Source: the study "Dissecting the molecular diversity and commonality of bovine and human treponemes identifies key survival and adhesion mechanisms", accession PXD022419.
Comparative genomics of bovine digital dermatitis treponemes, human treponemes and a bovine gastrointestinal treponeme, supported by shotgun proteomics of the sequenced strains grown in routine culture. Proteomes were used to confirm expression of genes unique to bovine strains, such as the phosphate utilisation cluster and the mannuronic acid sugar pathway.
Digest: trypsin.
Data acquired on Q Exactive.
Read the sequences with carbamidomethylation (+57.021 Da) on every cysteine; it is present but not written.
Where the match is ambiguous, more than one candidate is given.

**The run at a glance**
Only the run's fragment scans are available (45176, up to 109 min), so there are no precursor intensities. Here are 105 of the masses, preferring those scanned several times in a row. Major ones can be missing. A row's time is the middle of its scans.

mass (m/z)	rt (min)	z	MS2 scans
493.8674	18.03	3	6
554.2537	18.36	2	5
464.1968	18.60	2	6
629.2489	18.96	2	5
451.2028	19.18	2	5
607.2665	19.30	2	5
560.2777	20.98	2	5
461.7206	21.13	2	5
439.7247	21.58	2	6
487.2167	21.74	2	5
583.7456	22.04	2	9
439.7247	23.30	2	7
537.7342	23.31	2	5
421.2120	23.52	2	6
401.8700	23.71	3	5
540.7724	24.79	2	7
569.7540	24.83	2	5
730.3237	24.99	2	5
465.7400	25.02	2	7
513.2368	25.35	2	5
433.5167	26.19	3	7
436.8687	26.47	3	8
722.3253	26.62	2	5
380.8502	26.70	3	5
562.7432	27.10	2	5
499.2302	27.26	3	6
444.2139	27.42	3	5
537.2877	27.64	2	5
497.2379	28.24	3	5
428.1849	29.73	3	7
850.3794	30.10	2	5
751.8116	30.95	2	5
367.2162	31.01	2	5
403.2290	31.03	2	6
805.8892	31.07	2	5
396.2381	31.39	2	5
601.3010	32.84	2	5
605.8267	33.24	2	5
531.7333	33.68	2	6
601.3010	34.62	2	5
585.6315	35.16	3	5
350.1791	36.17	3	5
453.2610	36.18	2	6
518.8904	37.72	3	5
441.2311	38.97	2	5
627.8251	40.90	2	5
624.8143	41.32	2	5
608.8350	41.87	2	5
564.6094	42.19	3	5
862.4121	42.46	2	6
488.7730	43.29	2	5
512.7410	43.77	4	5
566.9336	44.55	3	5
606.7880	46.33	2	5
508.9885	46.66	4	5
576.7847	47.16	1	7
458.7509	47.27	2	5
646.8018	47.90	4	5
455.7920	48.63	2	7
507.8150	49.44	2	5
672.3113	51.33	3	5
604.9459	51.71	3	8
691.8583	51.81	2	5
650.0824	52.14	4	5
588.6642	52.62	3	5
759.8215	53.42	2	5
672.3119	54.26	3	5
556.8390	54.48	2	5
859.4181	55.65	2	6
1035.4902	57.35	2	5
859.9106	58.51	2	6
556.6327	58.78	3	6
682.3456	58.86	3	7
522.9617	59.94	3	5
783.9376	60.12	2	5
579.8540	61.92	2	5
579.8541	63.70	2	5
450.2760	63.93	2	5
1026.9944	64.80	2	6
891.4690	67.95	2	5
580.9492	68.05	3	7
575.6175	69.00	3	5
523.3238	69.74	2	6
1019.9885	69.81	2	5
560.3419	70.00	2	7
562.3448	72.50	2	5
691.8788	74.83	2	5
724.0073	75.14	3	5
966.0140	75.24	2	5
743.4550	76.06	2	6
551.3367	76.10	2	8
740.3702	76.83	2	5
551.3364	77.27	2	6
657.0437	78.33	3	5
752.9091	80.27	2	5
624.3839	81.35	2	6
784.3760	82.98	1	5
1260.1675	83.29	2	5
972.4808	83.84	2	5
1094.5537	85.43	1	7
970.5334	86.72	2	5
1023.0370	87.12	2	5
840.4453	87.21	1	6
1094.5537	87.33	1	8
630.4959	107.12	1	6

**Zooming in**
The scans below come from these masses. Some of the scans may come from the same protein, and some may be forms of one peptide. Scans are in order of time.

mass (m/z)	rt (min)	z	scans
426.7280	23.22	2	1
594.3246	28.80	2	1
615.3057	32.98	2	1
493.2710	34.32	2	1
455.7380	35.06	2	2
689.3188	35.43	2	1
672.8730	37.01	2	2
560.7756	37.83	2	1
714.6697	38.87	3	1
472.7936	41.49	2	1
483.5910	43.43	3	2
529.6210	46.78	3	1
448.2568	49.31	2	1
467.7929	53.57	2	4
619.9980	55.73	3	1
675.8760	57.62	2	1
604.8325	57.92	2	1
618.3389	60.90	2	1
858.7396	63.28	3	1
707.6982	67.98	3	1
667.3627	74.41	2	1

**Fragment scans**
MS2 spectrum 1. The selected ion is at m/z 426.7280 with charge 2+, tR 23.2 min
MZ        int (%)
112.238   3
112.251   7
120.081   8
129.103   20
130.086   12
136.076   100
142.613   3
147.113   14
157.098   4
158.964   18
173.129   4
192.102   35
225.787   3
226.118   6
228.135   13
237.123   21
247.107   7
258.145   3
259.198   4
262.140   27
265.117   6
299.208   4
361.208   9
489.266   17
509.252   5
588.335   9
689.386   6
Peptide matches:
- YTVGAVDK - 99%
Fragment assignments: y1+ 147.113, y2+ 262.140, y3+ 361.208, y5+ 489.266, y6+ 588.335, y7+ 689.386, b2+ 265.117, y1-H2O+ 129.103, y1-NH3+ 130.086, b2-H2O+ 247.107, a2+ 237.123, internal VG 157.098, internal VGA 228.135, internal TVG 258.145, imm(Y) 136.076

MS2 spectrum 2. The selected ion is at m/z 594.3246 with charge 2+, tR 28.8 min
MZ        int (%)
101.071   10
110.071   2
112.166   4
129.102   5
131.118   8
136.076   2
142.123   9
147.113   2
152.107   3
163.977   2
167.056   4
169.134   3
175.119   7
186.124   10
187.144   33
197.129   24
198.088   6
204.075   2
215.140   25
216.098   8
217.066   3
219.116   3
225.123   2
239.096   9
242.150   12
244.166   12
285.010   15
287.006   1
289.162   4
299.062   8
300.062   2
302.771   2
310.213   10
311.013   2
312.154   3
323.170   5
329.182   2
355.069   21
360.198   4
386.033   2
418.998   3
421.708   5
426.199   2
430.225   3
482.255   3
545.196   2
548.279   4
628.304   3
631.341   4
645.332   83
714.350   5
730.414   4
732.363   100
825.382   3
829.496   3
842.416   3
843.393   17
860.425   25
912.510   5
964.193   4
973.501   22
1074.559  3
Peptide matches:
- LTLQSPSTAGGR - 99%
Fragment assignments: y1+ 175.119, y3+ 289.162, y4+ 360.198, y6+ 548.279, y7+ 645.332, y7++ 323.170, y8+ 732.363, y9+ 860.425, y10+ 973.501, y11+ 1074.559, b2+ 215.140, y7-NH3+ 628.304, y8-H2O+ 714.350, y9-H2O+ 842.416, y9-NH3+ 843.393, y9-H2O++ 421.708, b2-H2O+ 197.129, b3-H2O+ 310.213, a2+ 187.144, internal QS-H2O 198.088, internal QS 216.098, internal LQ 242.150, internal LQS 329.182, imm(Q) 101.071

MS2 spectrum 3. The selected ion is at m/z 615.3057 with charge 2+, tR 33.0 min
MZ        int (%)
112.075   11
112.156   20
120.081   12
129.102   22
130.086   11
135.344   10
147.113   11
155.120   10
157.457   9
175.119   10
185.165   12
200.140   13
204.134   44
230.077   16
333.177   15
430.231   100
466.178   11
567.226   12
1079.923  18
Peptide matches:
- DNSEQILPEGK - 95%
Fragment assignments: y1+ 147.113, y2+ 204.134, y3+ 333.177, y4+ 430.231, b2+ 230.077, y1-H2O+ 129.102, y1-NH3+ 130.086

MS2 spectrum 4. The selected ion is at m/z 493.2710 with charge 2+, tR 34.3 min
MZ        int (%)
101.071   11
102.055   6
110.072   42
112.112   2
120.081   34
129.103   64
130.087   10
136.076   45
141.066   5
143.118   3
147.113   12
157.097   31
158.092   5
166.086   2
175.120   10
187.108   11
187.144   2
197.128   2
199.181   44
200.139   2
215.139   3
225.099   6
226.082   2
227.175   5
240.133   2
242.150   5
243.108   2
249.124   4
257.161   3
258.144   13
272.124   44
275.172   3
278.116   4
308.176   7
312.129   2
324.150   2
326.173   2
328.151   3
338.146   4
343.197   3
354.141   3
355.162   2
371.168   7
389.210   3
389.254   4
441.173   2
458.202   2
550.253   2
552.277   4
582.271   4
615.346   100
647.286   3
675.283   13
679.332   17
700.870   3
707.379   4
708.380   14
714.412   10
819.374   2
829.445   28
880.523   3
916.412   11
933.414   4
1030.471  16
Peptide matches:
- GVDVPETLR - 99%
Fragment assignments: y1+ 175.120, y3+ 389.254, y5+ 615.346, y5++ 308.176, y6+ 714.412, y7+ 829.445, b2+ 157.097, b3+ 272.124, y1-NH3+ 158.092, a2+ 129.103, internal TL-CO 187.144, internal VP 197.128, internal TL 215.139, internal VPE 326.173, internal PET 328.151, imm(E) 102.055

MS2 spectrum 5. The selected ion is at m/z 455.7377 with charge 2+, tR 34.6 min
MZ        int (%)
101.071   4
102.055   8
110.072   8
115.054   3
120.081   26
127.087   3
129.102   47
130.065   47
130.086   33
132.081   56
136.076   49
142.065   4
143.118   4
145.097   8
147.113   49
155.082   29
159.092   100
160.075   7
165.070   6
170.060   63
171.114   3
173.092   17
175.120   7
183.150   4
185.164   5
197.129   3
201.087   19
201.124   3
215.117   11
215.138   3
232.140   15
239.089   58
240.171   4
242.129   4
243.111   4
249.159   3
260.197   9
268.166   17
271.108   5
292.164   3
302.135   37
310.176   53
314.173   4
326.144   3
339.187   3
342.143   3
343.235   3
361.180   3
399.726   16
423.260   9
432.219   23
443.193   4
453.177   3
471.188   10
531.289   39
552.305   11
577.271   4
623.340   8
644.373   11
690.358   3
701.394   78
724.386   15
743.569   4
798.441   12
Peptide matches:
- WTAEIYK - 98%
Fragment assignments: y1+ 147.113, y2+ 310.176, y3+ 423.260, y4+ 552.305, y5+ 623.340, y6+ 724.386, y1-H2O+ 129.102, y1-NH3+ 130.086, y2-H2O+ 292.164, internal TAE 302.135, internal AEI 314.173, imm(E) 102.055, imm(Y) 136.076, imm(W) 159.092
Apparently also in the isolation window: LPGIVAEGR [z=2] - y1+ 175.120, y2+ 232.140, b3+ 268.166, y3+ 361.180, y4+ 432.219, y5+ 531.289, y6+ 644.373, y7+ 701.394, y8+ 798.441

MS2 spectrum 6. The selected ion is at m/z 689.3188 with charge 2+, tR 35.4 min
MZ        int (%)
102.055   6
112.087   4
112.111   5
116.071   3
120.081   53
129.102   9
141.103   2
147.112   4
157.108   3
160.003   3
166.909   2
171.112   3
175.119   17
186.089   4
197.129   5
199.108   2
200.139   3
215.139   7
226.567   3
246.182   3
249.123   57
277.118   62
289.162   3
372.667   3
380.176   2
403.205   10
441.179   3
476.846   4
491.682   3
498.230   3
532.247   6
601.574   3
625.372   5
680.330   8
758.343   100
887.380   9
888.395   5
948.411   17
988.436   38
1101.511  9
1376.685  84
Peptide matches:
- FEITEPEENGGR - 99%
Fragment assignments: y1+ 175.119, y3+ 289.162, y4+ 403.205, y5+ 532.247, y7+ 758.343, y8+ 887.380, y9+ 988.436, y10+ 1101.511, b2+ 277.118, y1-H2O+ 157.108, a2+ 249.123, internal IT-H2O 197.129, internal IT 215.139, imm(E) 102.055, imm(R-NH3) 112.087, imm(F) 120.081

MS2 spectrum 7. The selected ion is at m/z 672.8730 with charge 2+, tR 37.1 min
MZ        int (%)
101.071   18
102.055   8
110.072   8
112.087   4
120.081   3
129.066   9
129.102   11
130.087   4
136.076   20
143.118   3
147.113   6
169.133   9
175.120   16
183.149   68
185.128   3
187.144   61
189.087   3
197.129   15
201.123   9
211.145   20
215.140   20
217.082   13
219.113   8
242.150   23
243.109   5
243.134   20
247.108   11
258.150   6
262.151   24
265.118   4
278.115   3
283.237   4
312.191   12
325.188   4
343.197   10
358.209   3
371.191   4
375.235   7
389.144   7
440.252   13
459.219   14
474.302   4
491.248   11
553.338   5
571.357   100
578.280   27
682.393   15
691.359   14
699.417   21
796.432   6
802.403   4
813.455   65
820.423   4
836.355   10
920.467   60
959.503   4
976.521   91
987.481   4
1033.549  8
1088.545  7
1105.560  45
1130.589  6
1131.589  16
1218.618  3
Peptide matches:
- TLPITQISSQEK - 99%
Fragment assignments: y1+ 147.113, y4+ 491.248, y5+ 578.280, y6+ 691.359, y8+ 920.467, y9+ 1033.549, y10+ 1130.589, b2+ 215.140, b3+ 312.191, y1-H2O+ 129.102, y1-NH3+ 130.087, y2-H2O+ 258.150, y7-NH3+ 802.403, b2-H2O+ 197.129, a2+ 187.144, internal ITQ-H2O 325.188, internal ITQ 343.197, internal PITQ 440.252, internal PITQI 553.338, imm(Q) 101.071, imm(E) 102.055

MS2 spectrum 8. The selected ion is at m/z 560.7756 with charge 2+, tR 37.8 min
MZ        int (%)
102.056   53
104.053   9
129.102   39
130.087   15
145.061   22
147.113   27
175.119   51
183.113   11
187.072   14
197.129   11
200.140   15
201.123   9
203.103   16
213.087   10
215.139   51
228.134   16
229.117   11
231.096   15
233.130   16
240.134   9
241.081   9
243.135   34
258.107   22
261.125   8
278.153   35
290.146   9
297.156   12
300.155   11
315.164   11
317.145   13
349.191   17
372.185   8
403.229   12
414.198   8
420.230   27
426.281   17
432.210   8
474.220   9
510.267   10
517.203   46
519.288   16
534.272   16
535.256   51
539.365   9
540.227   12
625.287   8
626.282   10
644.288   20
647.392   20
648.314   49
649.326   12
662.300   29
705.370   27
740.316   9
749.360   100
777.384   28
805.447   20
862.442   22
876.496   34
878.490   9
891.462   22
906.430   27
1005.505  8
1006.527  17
Peptide matches:
- SGNLTNMLDR - 99%
Fragment assignments: y1+ 175.119, y2+ 290.146, y3+ 403.229, y4+ 534.272, y5+ 648.314, y6+ 749.360, y7+ 862.442, b2+ 145.061, b4+ 372.185, imm(M) 104.053

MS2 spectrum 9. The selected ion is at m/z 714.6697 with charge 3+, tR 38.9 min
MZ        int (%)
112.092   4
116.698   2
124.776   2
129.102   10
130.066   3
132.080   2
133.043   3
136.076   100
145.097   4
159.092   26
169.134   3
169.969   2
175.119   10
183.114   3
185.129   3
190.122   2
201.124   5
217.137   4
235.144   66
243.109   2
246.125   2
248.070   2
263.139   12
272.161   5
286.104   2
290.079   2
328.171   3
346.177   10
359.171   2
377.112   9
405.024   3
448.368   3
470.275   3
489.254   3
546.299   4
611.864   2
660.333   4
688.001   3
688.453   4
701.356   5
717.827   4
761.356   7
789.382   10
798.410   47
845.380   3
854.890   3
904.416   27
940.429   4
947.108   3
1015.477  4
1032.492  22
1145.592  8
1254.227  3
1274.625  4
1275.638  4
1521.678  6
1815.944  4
Peptide matches:
- YVTAWSCEIKDENGNTVR - 99%
Fragment assignments: y1+ 175.119, y5+ 546.299, y6+ 660.333, y7+ 789.382, y8+ 904.416, y9+ 1032.492, y10+ 1145.592, y11+ 1274.625, y12++ 717.827, y13+ 1521.678, y13++ 761.356, y16++ 940.429, b2+ 263.139, y9-NH3+ 1015.477, y14-H2O++ 845.380, b3-H2O+ 346.177, a2+ 235.144, internal VT-H2O 183.114, internal VT 201.124, internal SC 248.070, internal VTA 272.161, internal CE 290.079, internal TAW 359.171, internal SCE 377.112, imm(C(cam)) 133.043, imm(Y) 136.076, imm(W) 159.092, y11+ isotope 1275.638

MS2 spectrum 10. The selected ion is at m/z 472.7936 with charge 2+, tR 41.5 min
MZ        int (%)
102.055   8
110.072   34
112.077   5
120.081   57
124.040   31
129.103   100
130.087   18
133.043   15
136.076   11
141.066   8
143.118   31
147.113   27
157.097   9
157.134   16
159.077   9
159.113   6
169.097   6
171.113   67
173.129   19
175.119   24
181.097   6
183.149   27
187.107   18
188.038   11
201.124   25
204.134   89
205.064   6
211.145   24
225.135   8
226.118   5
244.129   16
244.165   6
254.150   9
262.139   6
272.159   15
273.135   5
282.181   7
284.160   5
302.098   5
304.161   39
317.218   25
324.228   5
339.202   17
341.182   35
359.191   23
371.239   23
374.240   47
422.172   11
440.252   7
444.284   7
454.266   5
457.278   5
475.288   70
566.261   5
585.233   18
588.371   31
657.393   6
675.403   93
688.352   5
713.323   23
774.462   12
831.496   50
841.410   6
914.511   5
Peptide matches:
- LGVSITGIGK - 99%
Fragment assignments: y1+ 147.113, y2+ 204.134, y3+ 317.218, y4+ 374.240, y5+ 475.288, y6+ 588.371, y7+ 675.403, y9+ 831.496, b2+ 171.113, y1-H2O+ 129.103, y1-NH3+ 130.087, y2-NH3+ 187.107, y5-H2O+ 457.278, y7-H2O+ 657.393, b4-H2O+ 339.202, a2+ 143.118, internal TG-H2O 141.066, internal GV 157.097, internal TG 159.077, internal SI-CO 173.129, internal SI 201.124, internal GVS-H2O 226.118, internal GVS 244.129, internal ITG-H2O 254.150, internal ITG 272.159, internal SITG 359.191

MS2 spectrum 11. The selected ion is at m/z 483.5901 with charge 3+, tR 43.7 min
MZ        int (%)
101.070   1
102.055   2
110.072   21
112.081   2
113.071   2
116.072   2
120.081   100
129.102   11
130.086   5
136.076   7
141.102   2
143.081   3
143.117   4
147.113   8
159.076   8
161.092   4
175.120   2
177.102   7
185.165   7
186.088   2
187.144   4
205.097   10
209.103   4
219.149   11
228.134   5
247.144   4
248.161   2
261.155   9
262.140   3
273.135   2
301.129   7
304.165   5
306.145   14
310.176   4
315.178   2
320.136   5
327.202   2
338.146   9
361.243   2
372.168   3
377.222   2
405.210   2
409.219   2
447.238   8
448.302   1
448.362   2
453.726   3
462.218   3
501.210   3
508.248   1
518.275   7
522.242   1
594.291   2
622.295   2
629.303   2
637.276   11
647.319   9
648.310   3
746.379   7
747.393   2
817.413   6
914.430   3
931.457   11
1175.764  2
Peptide matches:
- TGFVINAVEAHYK - 99%
Fragment assignments: y1+ 147.113, y2+ 310.176, y3+ 447.238, y4+ 518.275, y5+ 647.319, y6+ 746.379, y7+ 817.413, y7++ 409.219, y8+ 931.457, b2+ 159.076, b3+ 306.145, b4+ 405.210, y1-H2O+ 129.102, y1-NH3+ 130.086, y5-H2O+ 629.303, y8-NH3+ 914.430, a4+ 377.222, internal GF-CO 177.102, internal NA 186.088, internal GF 205.097, internal AH 209.103, internal FV-CO 219.149, internal IN 228.134, internal FV 247.144, internal HY-CO 273.135, internal HY 301.129, internal GFV 304.165, internal EAH-H2O 320.136, internal VIN 327.202, internal EAH 338.146, internal AHY 372.168, internal EAHY 501.210, imm(E) 102.055, imm(H) 110.072, imm(F) 120.081, imm(Y) 136.076

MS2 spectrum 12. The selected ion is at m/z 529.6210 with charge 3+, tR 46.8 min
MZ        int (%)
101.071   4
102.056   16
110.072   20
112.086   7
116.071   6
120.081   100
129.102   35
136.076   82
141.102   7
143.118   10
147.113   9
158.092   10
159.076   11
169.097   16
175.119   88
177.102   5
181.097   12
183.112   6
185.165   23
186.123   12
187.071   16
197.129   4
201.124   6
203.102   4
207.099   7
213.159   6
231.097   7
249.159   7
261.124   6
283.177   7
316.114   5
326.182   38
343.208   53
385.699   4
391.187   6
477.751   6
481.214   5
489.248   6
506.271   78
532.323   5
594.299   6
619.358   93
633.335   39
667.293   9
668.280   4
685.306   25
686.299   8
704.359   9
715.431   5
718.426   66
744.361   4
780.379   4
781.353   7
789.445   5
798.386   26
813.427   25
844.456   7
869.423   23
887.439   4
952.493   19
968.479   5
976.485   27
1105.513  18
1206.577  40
Peptide matches:
- GFGHTANLAVLYPAR - 99%
Fragment assignments: y1+ 175.119, y3+ 343.208, y4+ 506.271, y5+ 619.358, y6+ 718.426, b7+ 685.306, b8+ 798.386, b9+ 869.423, y1-NH3+ 158.092, y3-NH3+ 326.182, y4-NH3+ 489.248, b7-H2O+ 667.293, b7-NH3+ 668.280, b8-H2O+ 780.379, b8-NH3+ 781.353, b8-NH3++ 391.187, a2+ 177.102, internal PA-CO 141.102, internal PA 169.097, internal VL-CO 185.165, internal VL 213.159, internal YP 261.124, imm(H) 110.072, imm(R-NH3) 112.086, imm(F) 120.081, imm(Y) 136.076

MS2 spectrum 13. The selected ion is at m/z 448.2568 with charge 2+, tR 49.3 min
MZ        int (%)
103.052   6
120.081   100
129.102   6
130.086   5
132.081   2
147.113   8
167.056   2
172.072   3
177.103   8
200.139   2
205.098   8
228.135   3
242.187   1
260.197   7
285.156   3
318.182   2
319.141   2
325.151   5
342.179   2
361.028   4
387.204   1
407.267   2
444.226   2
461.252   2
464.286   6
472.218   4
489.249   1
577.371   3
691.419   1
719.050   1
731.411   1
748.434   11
Peptide matches:
- FGNLGFLK - 99%
Fragment assignments: y1+ 147.113, y2+ 260.197, y3+ 407.267, y4+ 464.286, y5+ 577.371, y6+ 691.419, y7+ 748.434, b2+ 205.098, b3+ 319.141, b5+ 489.249, y1-H2O+ 129.102, y1-NH3+ 130.086, y2-H2O+ 242.187, y7-NH3+ 731.411, b5-NH3+ 472.218, a2+ 177.103, a5+ 461.252, internal GN 172.072, internal NL-CO 200.139, internal NL 228.135, internal GNL 285.156, internal LGF 318.182, internal GNLG 342.179, imm(F) 120.081

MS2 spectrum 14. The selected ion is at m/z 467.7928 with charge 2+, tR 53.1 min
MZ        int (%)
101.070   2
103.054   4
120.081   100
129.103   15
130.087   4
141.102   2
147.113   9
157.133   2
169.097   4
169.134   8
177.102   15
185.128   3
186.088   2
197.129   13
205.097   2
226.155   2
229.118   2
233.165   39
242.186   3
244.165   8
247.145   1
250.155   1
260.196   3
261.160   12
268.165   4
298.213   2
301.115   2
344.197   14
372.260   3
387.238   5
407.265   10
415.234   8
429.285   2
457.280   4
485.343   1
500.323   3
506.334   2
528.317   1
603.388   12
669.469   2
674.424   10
Peptide matches:
- FLAPVFIK - 99%
Fragment assignments: y1+ 147.113, y2+ 260.196, y3+ 407.265, y4+ 506.334, y5+ 603.388, y6+ 674.424, b2+ 261.160, b5+ 528.317, y1-H2O+ 129.103, y1-NH3+ 130.087, y2-H2O+ 242.186, a2+ 233.165, a5+ 500.323, internal AP-CO 141.102, internal LA-CO 157.133, internal AP 169.097, internal PV-CO 169.134, internal LA 185.128, internal PV 197.129, internal VF 247.145, internal APV 268.165, internal PVF 344.197, internal APVF 415.234, internal PVFI 457.280, imm(F) 120.081

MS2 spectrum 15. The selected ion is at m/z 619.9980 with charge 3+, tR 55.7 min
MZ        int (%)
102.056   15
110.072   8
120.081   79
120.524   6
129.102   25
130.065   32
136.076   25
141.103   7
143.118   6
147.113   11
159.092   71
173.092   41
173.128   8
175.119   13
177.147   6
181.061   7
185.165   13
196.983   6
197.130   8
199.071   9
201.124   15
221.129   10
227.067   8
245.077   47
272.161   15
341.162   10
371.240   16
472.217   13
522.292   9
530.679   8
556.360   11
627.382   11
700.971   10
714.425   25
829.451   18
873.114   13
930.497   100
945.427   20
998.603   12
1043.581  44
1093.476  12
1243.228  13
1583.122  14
Peptide matches:
- EDLWTAVITDSAGKPVR - 99%
Fragment assignments: y1+ 175.119, y3+ 371.240, y5+ 556.360, y6+ 627.382, y7+ 714.425, y8+ 829.451, y9+ 930.497, y10+ 1043.581, y10++ 522.292, b2+ 245.077, b2-H2O+ 227.067, a1+ 102.056, internal TA 173.092, internal PV 197.130, internal TAV 272.161, imm(W) 159.092

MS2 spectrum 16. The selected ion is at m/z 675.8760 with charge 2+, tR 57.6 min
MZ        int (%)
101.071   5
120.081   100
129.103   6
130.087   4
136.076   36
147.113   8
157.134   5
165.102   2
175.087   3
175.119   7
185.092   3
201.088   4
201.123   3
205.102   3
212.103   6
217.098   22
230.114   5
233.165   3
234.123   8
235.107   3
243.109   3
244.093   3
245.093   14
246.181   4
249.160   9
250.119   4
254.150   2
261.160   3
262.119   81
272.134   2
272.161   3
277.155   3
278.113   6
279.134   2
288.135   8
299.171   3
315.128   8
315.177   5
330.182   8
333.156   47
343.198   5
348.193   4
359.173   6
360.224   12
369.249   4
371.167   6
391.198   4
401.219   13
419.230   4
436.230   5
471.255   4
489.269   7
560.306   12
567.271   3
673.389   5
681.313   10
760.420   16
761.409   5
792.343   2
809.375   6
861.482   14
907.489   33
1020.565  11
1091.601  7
Peptide matches:
- QTFIPSFNLGVK - 90%
Fragment assignments: y1+ 147.113, y2+ 246.181, y8+ 861.482, b2+ 230.114, y1-H2O+ 129.103, y1-NH3+ 130.087, b2-H2O+ 212.103, b3-H2O+ 359.173, a1+ 101.071, imm(F) 120.081
Apparently also in the isolation window: FNAIFSLAENVK [z=2] - b2+ 262.119, b3+ 333.156, y3+ 360.224, y4+ 489.269, y5+ 560.306, y6+ 673.389, y7+ 760.420, y8+ 907.489, y9+ 1020.565

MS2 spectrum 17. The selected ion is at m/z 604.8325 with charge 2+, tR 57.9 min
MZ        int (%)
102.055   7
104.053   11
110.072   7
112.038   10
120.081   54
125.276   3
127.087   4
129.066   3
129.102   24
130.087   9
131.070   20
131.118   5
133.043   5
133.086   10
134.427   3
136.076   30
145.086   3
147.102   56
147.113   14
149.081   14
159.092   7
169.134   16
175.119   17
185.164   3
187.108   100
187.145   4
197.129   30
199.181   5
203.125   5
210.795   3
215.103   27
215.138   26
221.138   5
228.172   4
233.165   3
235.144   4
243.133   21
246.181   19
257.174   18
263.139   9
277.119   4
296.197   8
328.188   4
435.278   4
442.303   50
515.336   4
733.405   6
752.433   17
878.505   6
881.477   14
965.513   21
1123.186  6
Peptide matches:
- DVIEFYPVVK - 99%
Fragment assignments: y1+ 147.113, y2+ 246.181, y4+ 442.303, y6+ 752.433, y7+ 881.477, b2+ 215.103, b3+ 328.188, y1-H2O+ 129.102, y1-NH3+ 130.087, y2-H2O+ 228.172, a2+ 187.108, internal PV-CO 169.134, internal PV 197.129, internal IE-CO 215.138, internal IE 243.133, internal EF 277.119, internal PVV 296.197, imm(E) 102.055, imm(F) 120.081, imm(Y) 136.076

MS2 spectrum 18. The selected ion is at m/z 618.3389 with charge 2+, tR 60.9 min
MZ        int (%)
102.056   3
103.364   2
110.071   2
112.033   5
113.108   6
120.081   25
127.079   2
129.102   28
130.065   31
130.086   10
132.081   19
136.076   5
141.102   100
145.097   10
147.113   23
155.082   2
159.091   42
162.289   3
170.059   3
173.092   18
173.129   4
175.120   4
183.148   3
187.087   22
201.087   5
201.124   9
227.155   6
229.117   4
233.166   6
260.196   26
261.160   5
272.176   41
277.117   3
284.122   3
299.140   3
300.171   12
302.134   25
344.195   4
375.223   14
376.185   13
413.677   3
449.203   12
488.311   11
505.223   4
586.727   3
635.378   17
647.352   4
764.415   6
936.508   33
Peptide matches:
- LWTAEFIDLK - 99%
Fragment assignments: y1+ 147.113, y2+ 260.196, y3+ 375.223, y4+ 488.311, y5+ 635.378, y6+ 764.415, y8+ 936.508, b2+ 300.171, y1-H2O+ 129.102, y1-NH3+ 130.086, a2+ 272.176, internal TA-CO 145.097, internal TA-H2O 155.082, internal TA 173.092, internal AE 201.087, internal ID-CO 201.124, internal ID 229.117, internal FI-CO 233.166, internal FI 261.160, internal EF 277.117, internal TAE-H2O 284.122, internal TAE 302.134, internal FID 376.185, internal TAEF 449.203, imm(E) 102.056, imm(F) 120.081, imm(W) 159.091

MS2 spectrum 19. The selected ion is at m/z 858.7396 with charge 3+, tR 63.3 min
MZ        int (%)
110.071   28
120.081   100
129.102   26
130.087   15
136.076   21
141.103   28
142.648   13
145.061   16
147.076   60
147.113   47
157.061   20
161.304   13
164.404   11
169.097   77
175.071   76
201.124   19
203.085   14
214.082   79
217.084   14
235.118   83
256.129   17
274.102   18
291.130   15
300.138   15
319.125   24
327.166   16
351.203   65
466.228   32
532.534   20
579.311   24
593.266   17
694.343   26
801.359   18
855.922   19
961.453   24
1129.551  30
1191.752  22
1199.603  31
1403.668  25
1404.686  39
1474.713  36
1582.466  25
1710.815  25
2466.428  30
Peptide matches:
- SSGSPAMFTPHAGFASTFVDIDGFK - 90%
Fragment assignments: y1+ 147.113, y3+ 351.203, y4+ 466.228, y5+ 579.311, y6+ 694.343, y11+ 1199.603, y13+ 1403.668, y14+ 1474.713, b2+ 175.071, b4+ 319.125, y1-H2O+ 129.102, y1-NH3+ 130.087, b2-H2O+ 157.061, b3-H2O+ 214.082, a2+ 147.076, a4+ 291.130, internal PA-CO 141.103, internal SG 145.061, internal PA 169.097, internal AM 203.085, internal PH 235.118, internal SPA 256.129, internal PAM 300.138, imm(H) 110.071, imm(F) 120.081

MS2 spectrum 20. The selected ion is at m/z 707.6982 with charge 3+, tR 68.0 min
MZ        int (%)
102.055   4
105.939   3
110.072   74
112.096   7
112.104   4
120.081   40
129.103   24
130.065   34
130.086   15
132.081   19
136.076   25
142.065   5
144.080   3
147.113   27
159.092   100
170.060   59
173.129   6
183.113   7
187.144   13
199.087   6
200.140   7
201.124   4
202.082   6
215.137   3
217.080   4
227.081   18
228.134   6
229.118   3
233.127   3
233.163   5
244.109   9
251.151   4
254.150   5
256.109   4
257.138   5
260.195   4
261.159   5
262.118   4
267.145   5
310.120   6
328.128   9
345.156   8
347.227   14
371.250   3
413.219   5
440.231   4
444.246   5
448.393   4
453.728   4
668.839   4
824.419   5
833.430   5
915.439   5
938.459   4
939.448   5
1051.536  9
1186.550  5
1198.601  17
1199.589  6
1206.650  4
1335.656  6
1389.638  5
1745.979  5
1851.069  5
Peptide matches:
- WGTIAGSLHFLNSEFNSLK - 99%
Fragment assignments: y1+ 147.113, y2+ 260.195, y3+ 347.227, y7+ 824.419, y8+ 938.459, y9+ 1051.536, y10+ 1198.601, y11+ 1335.656, b2+ 244.109, b3+ 345.156, y1-H2O+ 129.103, y1-NH3+ 130.086, y4-NH3+ 444.246, b4-H2O+ 440.231, internal SL-CO 173.129, internal SL-H2O 183.113, internal TI-CO 187.144, internal LN-CO 200.140, internal SL 201.124, internal NS 202.082, internal TI 215.137, internal SE 217.080, internal LN 228.134, internal FL-CO 233.163, internal LH 251.151, internal FL 261.159, internal FN 262.118, imm(E) 102.055, imm(H) 110.072, imm(F) 120.081, imm(W) 159.092

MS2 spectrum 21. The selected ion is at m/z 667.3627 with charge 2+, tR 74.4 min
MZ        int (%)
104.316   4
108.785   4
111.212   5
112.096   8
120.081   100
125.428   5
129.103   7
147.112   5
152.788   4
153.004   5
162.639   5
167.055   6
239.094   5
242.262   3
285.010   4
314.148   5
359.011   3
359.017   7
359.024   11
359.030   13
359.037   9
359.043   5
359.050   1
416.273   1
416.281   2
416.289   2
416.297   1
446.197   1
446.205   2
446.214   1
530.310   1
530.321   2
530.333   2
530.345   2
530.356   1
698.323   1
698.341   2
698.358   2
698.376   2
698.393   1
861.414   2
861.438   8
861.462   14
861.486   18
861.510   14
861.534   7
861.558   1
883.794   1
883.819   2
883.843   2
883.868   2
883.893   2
Peptide matches:
- [Gln->pyro-Glu]-QTFIPSFNLGVK - 90%
Fragment assignments: y1+ 147.112, y4+ 416.289, y5+ 530.333, y8+ 861.486, y1-H2O+ 129.103, internal PSFN 446.205, imm(F) 120.081

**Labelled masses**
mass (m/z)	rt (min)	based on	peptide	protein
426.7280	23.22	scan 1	YTVGAVDK	OmpA protein (S5ZSC2)
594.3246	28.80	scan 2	LTLQSPSTAGGR	OmpA protein (S5ZSC2)
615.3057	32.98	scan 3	DNSEQILPEGK	OmpA protein (S5ZSC2)
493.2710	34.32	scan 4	GVDVPETLR	OmpA protein (S5ZSC2)
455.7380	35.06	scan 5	WTAEIYK	OmpA protein (S5ZSC2)
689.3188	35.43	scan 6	FEITEPEENGGR	OmpA protein (S5ZSC2)
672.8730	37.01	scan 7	TLPITQISSQEK	OmpA protein (S5ZSC2)
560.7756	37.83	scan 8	SGNLTNMLDR	YggT family protein (S6A3A3)
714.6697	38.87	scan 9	YVTAWSCEIKDENGNTVR	OmpA protein (S5ZSC2)
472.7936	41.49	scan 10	LGVSITGIGK	OmpA protein (S5ZSC2)
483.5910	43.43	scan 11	TGFVINAVEAHYK	OmpA protein (S5ZSC2)
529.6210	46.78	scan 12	GFGHTANLAVLYPAR	OmpA protein (S5ZSC2)
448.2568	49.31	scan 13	FGNLGFLK	OmpA protein (S5ZSC2)
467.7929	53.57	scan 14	FLAPVFIK	YggT family protein (S6A3A3)
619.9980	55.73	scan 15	EDLWTAVITDSAGKPVR	OmpA protein (S5ZSC2)
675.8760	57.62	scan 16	QTFIPSFNLGVK	OmpA protein (S5ZSC2)
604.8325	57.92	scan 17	DVIEFYPVVK	OmpA protein (S5ZSC2)
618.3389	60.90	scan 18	LWTAEFIDLK	OmpA protein (S5ZSC2)
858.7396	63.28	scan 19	SSGSPAMFTPHAGFASTFVDIDGFK	OmpA protein (S5ZSC2)
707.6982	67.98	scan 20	WGTIAGSLHFLNSEFNSLK	OmpA protein (S5ZSC2)
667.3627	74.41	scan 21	[Gln->pyro-Glu]-QTFIPSFNLGVK	OmpA protein (S5ZSC2)

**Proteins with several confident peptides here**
- Scans 1, 2, 3, 4, 5, 6, 7, 9, 10, 11, 12, 13, 15, 16, 17, 18, 19, 20 and 21: 18 peptides of OmpA protein (TPE_0484, S5ZSC2, Treponema pedis). These scans cover residues 34-45, 92-125, 170-177, 181-190, 204-228, 261-273, 275-286, 377-394, 421-429, 508-524, 555-562, 648-658, 721-727, 817-826, 929-950 and 1161-1172 of its 1361 residues.
- Scans 8 and 14: 2 peptides of YggT family protein (TPE_0885, S6A3A3, Treponema pedis). These scans cover residues 129-146 of its 193 residues.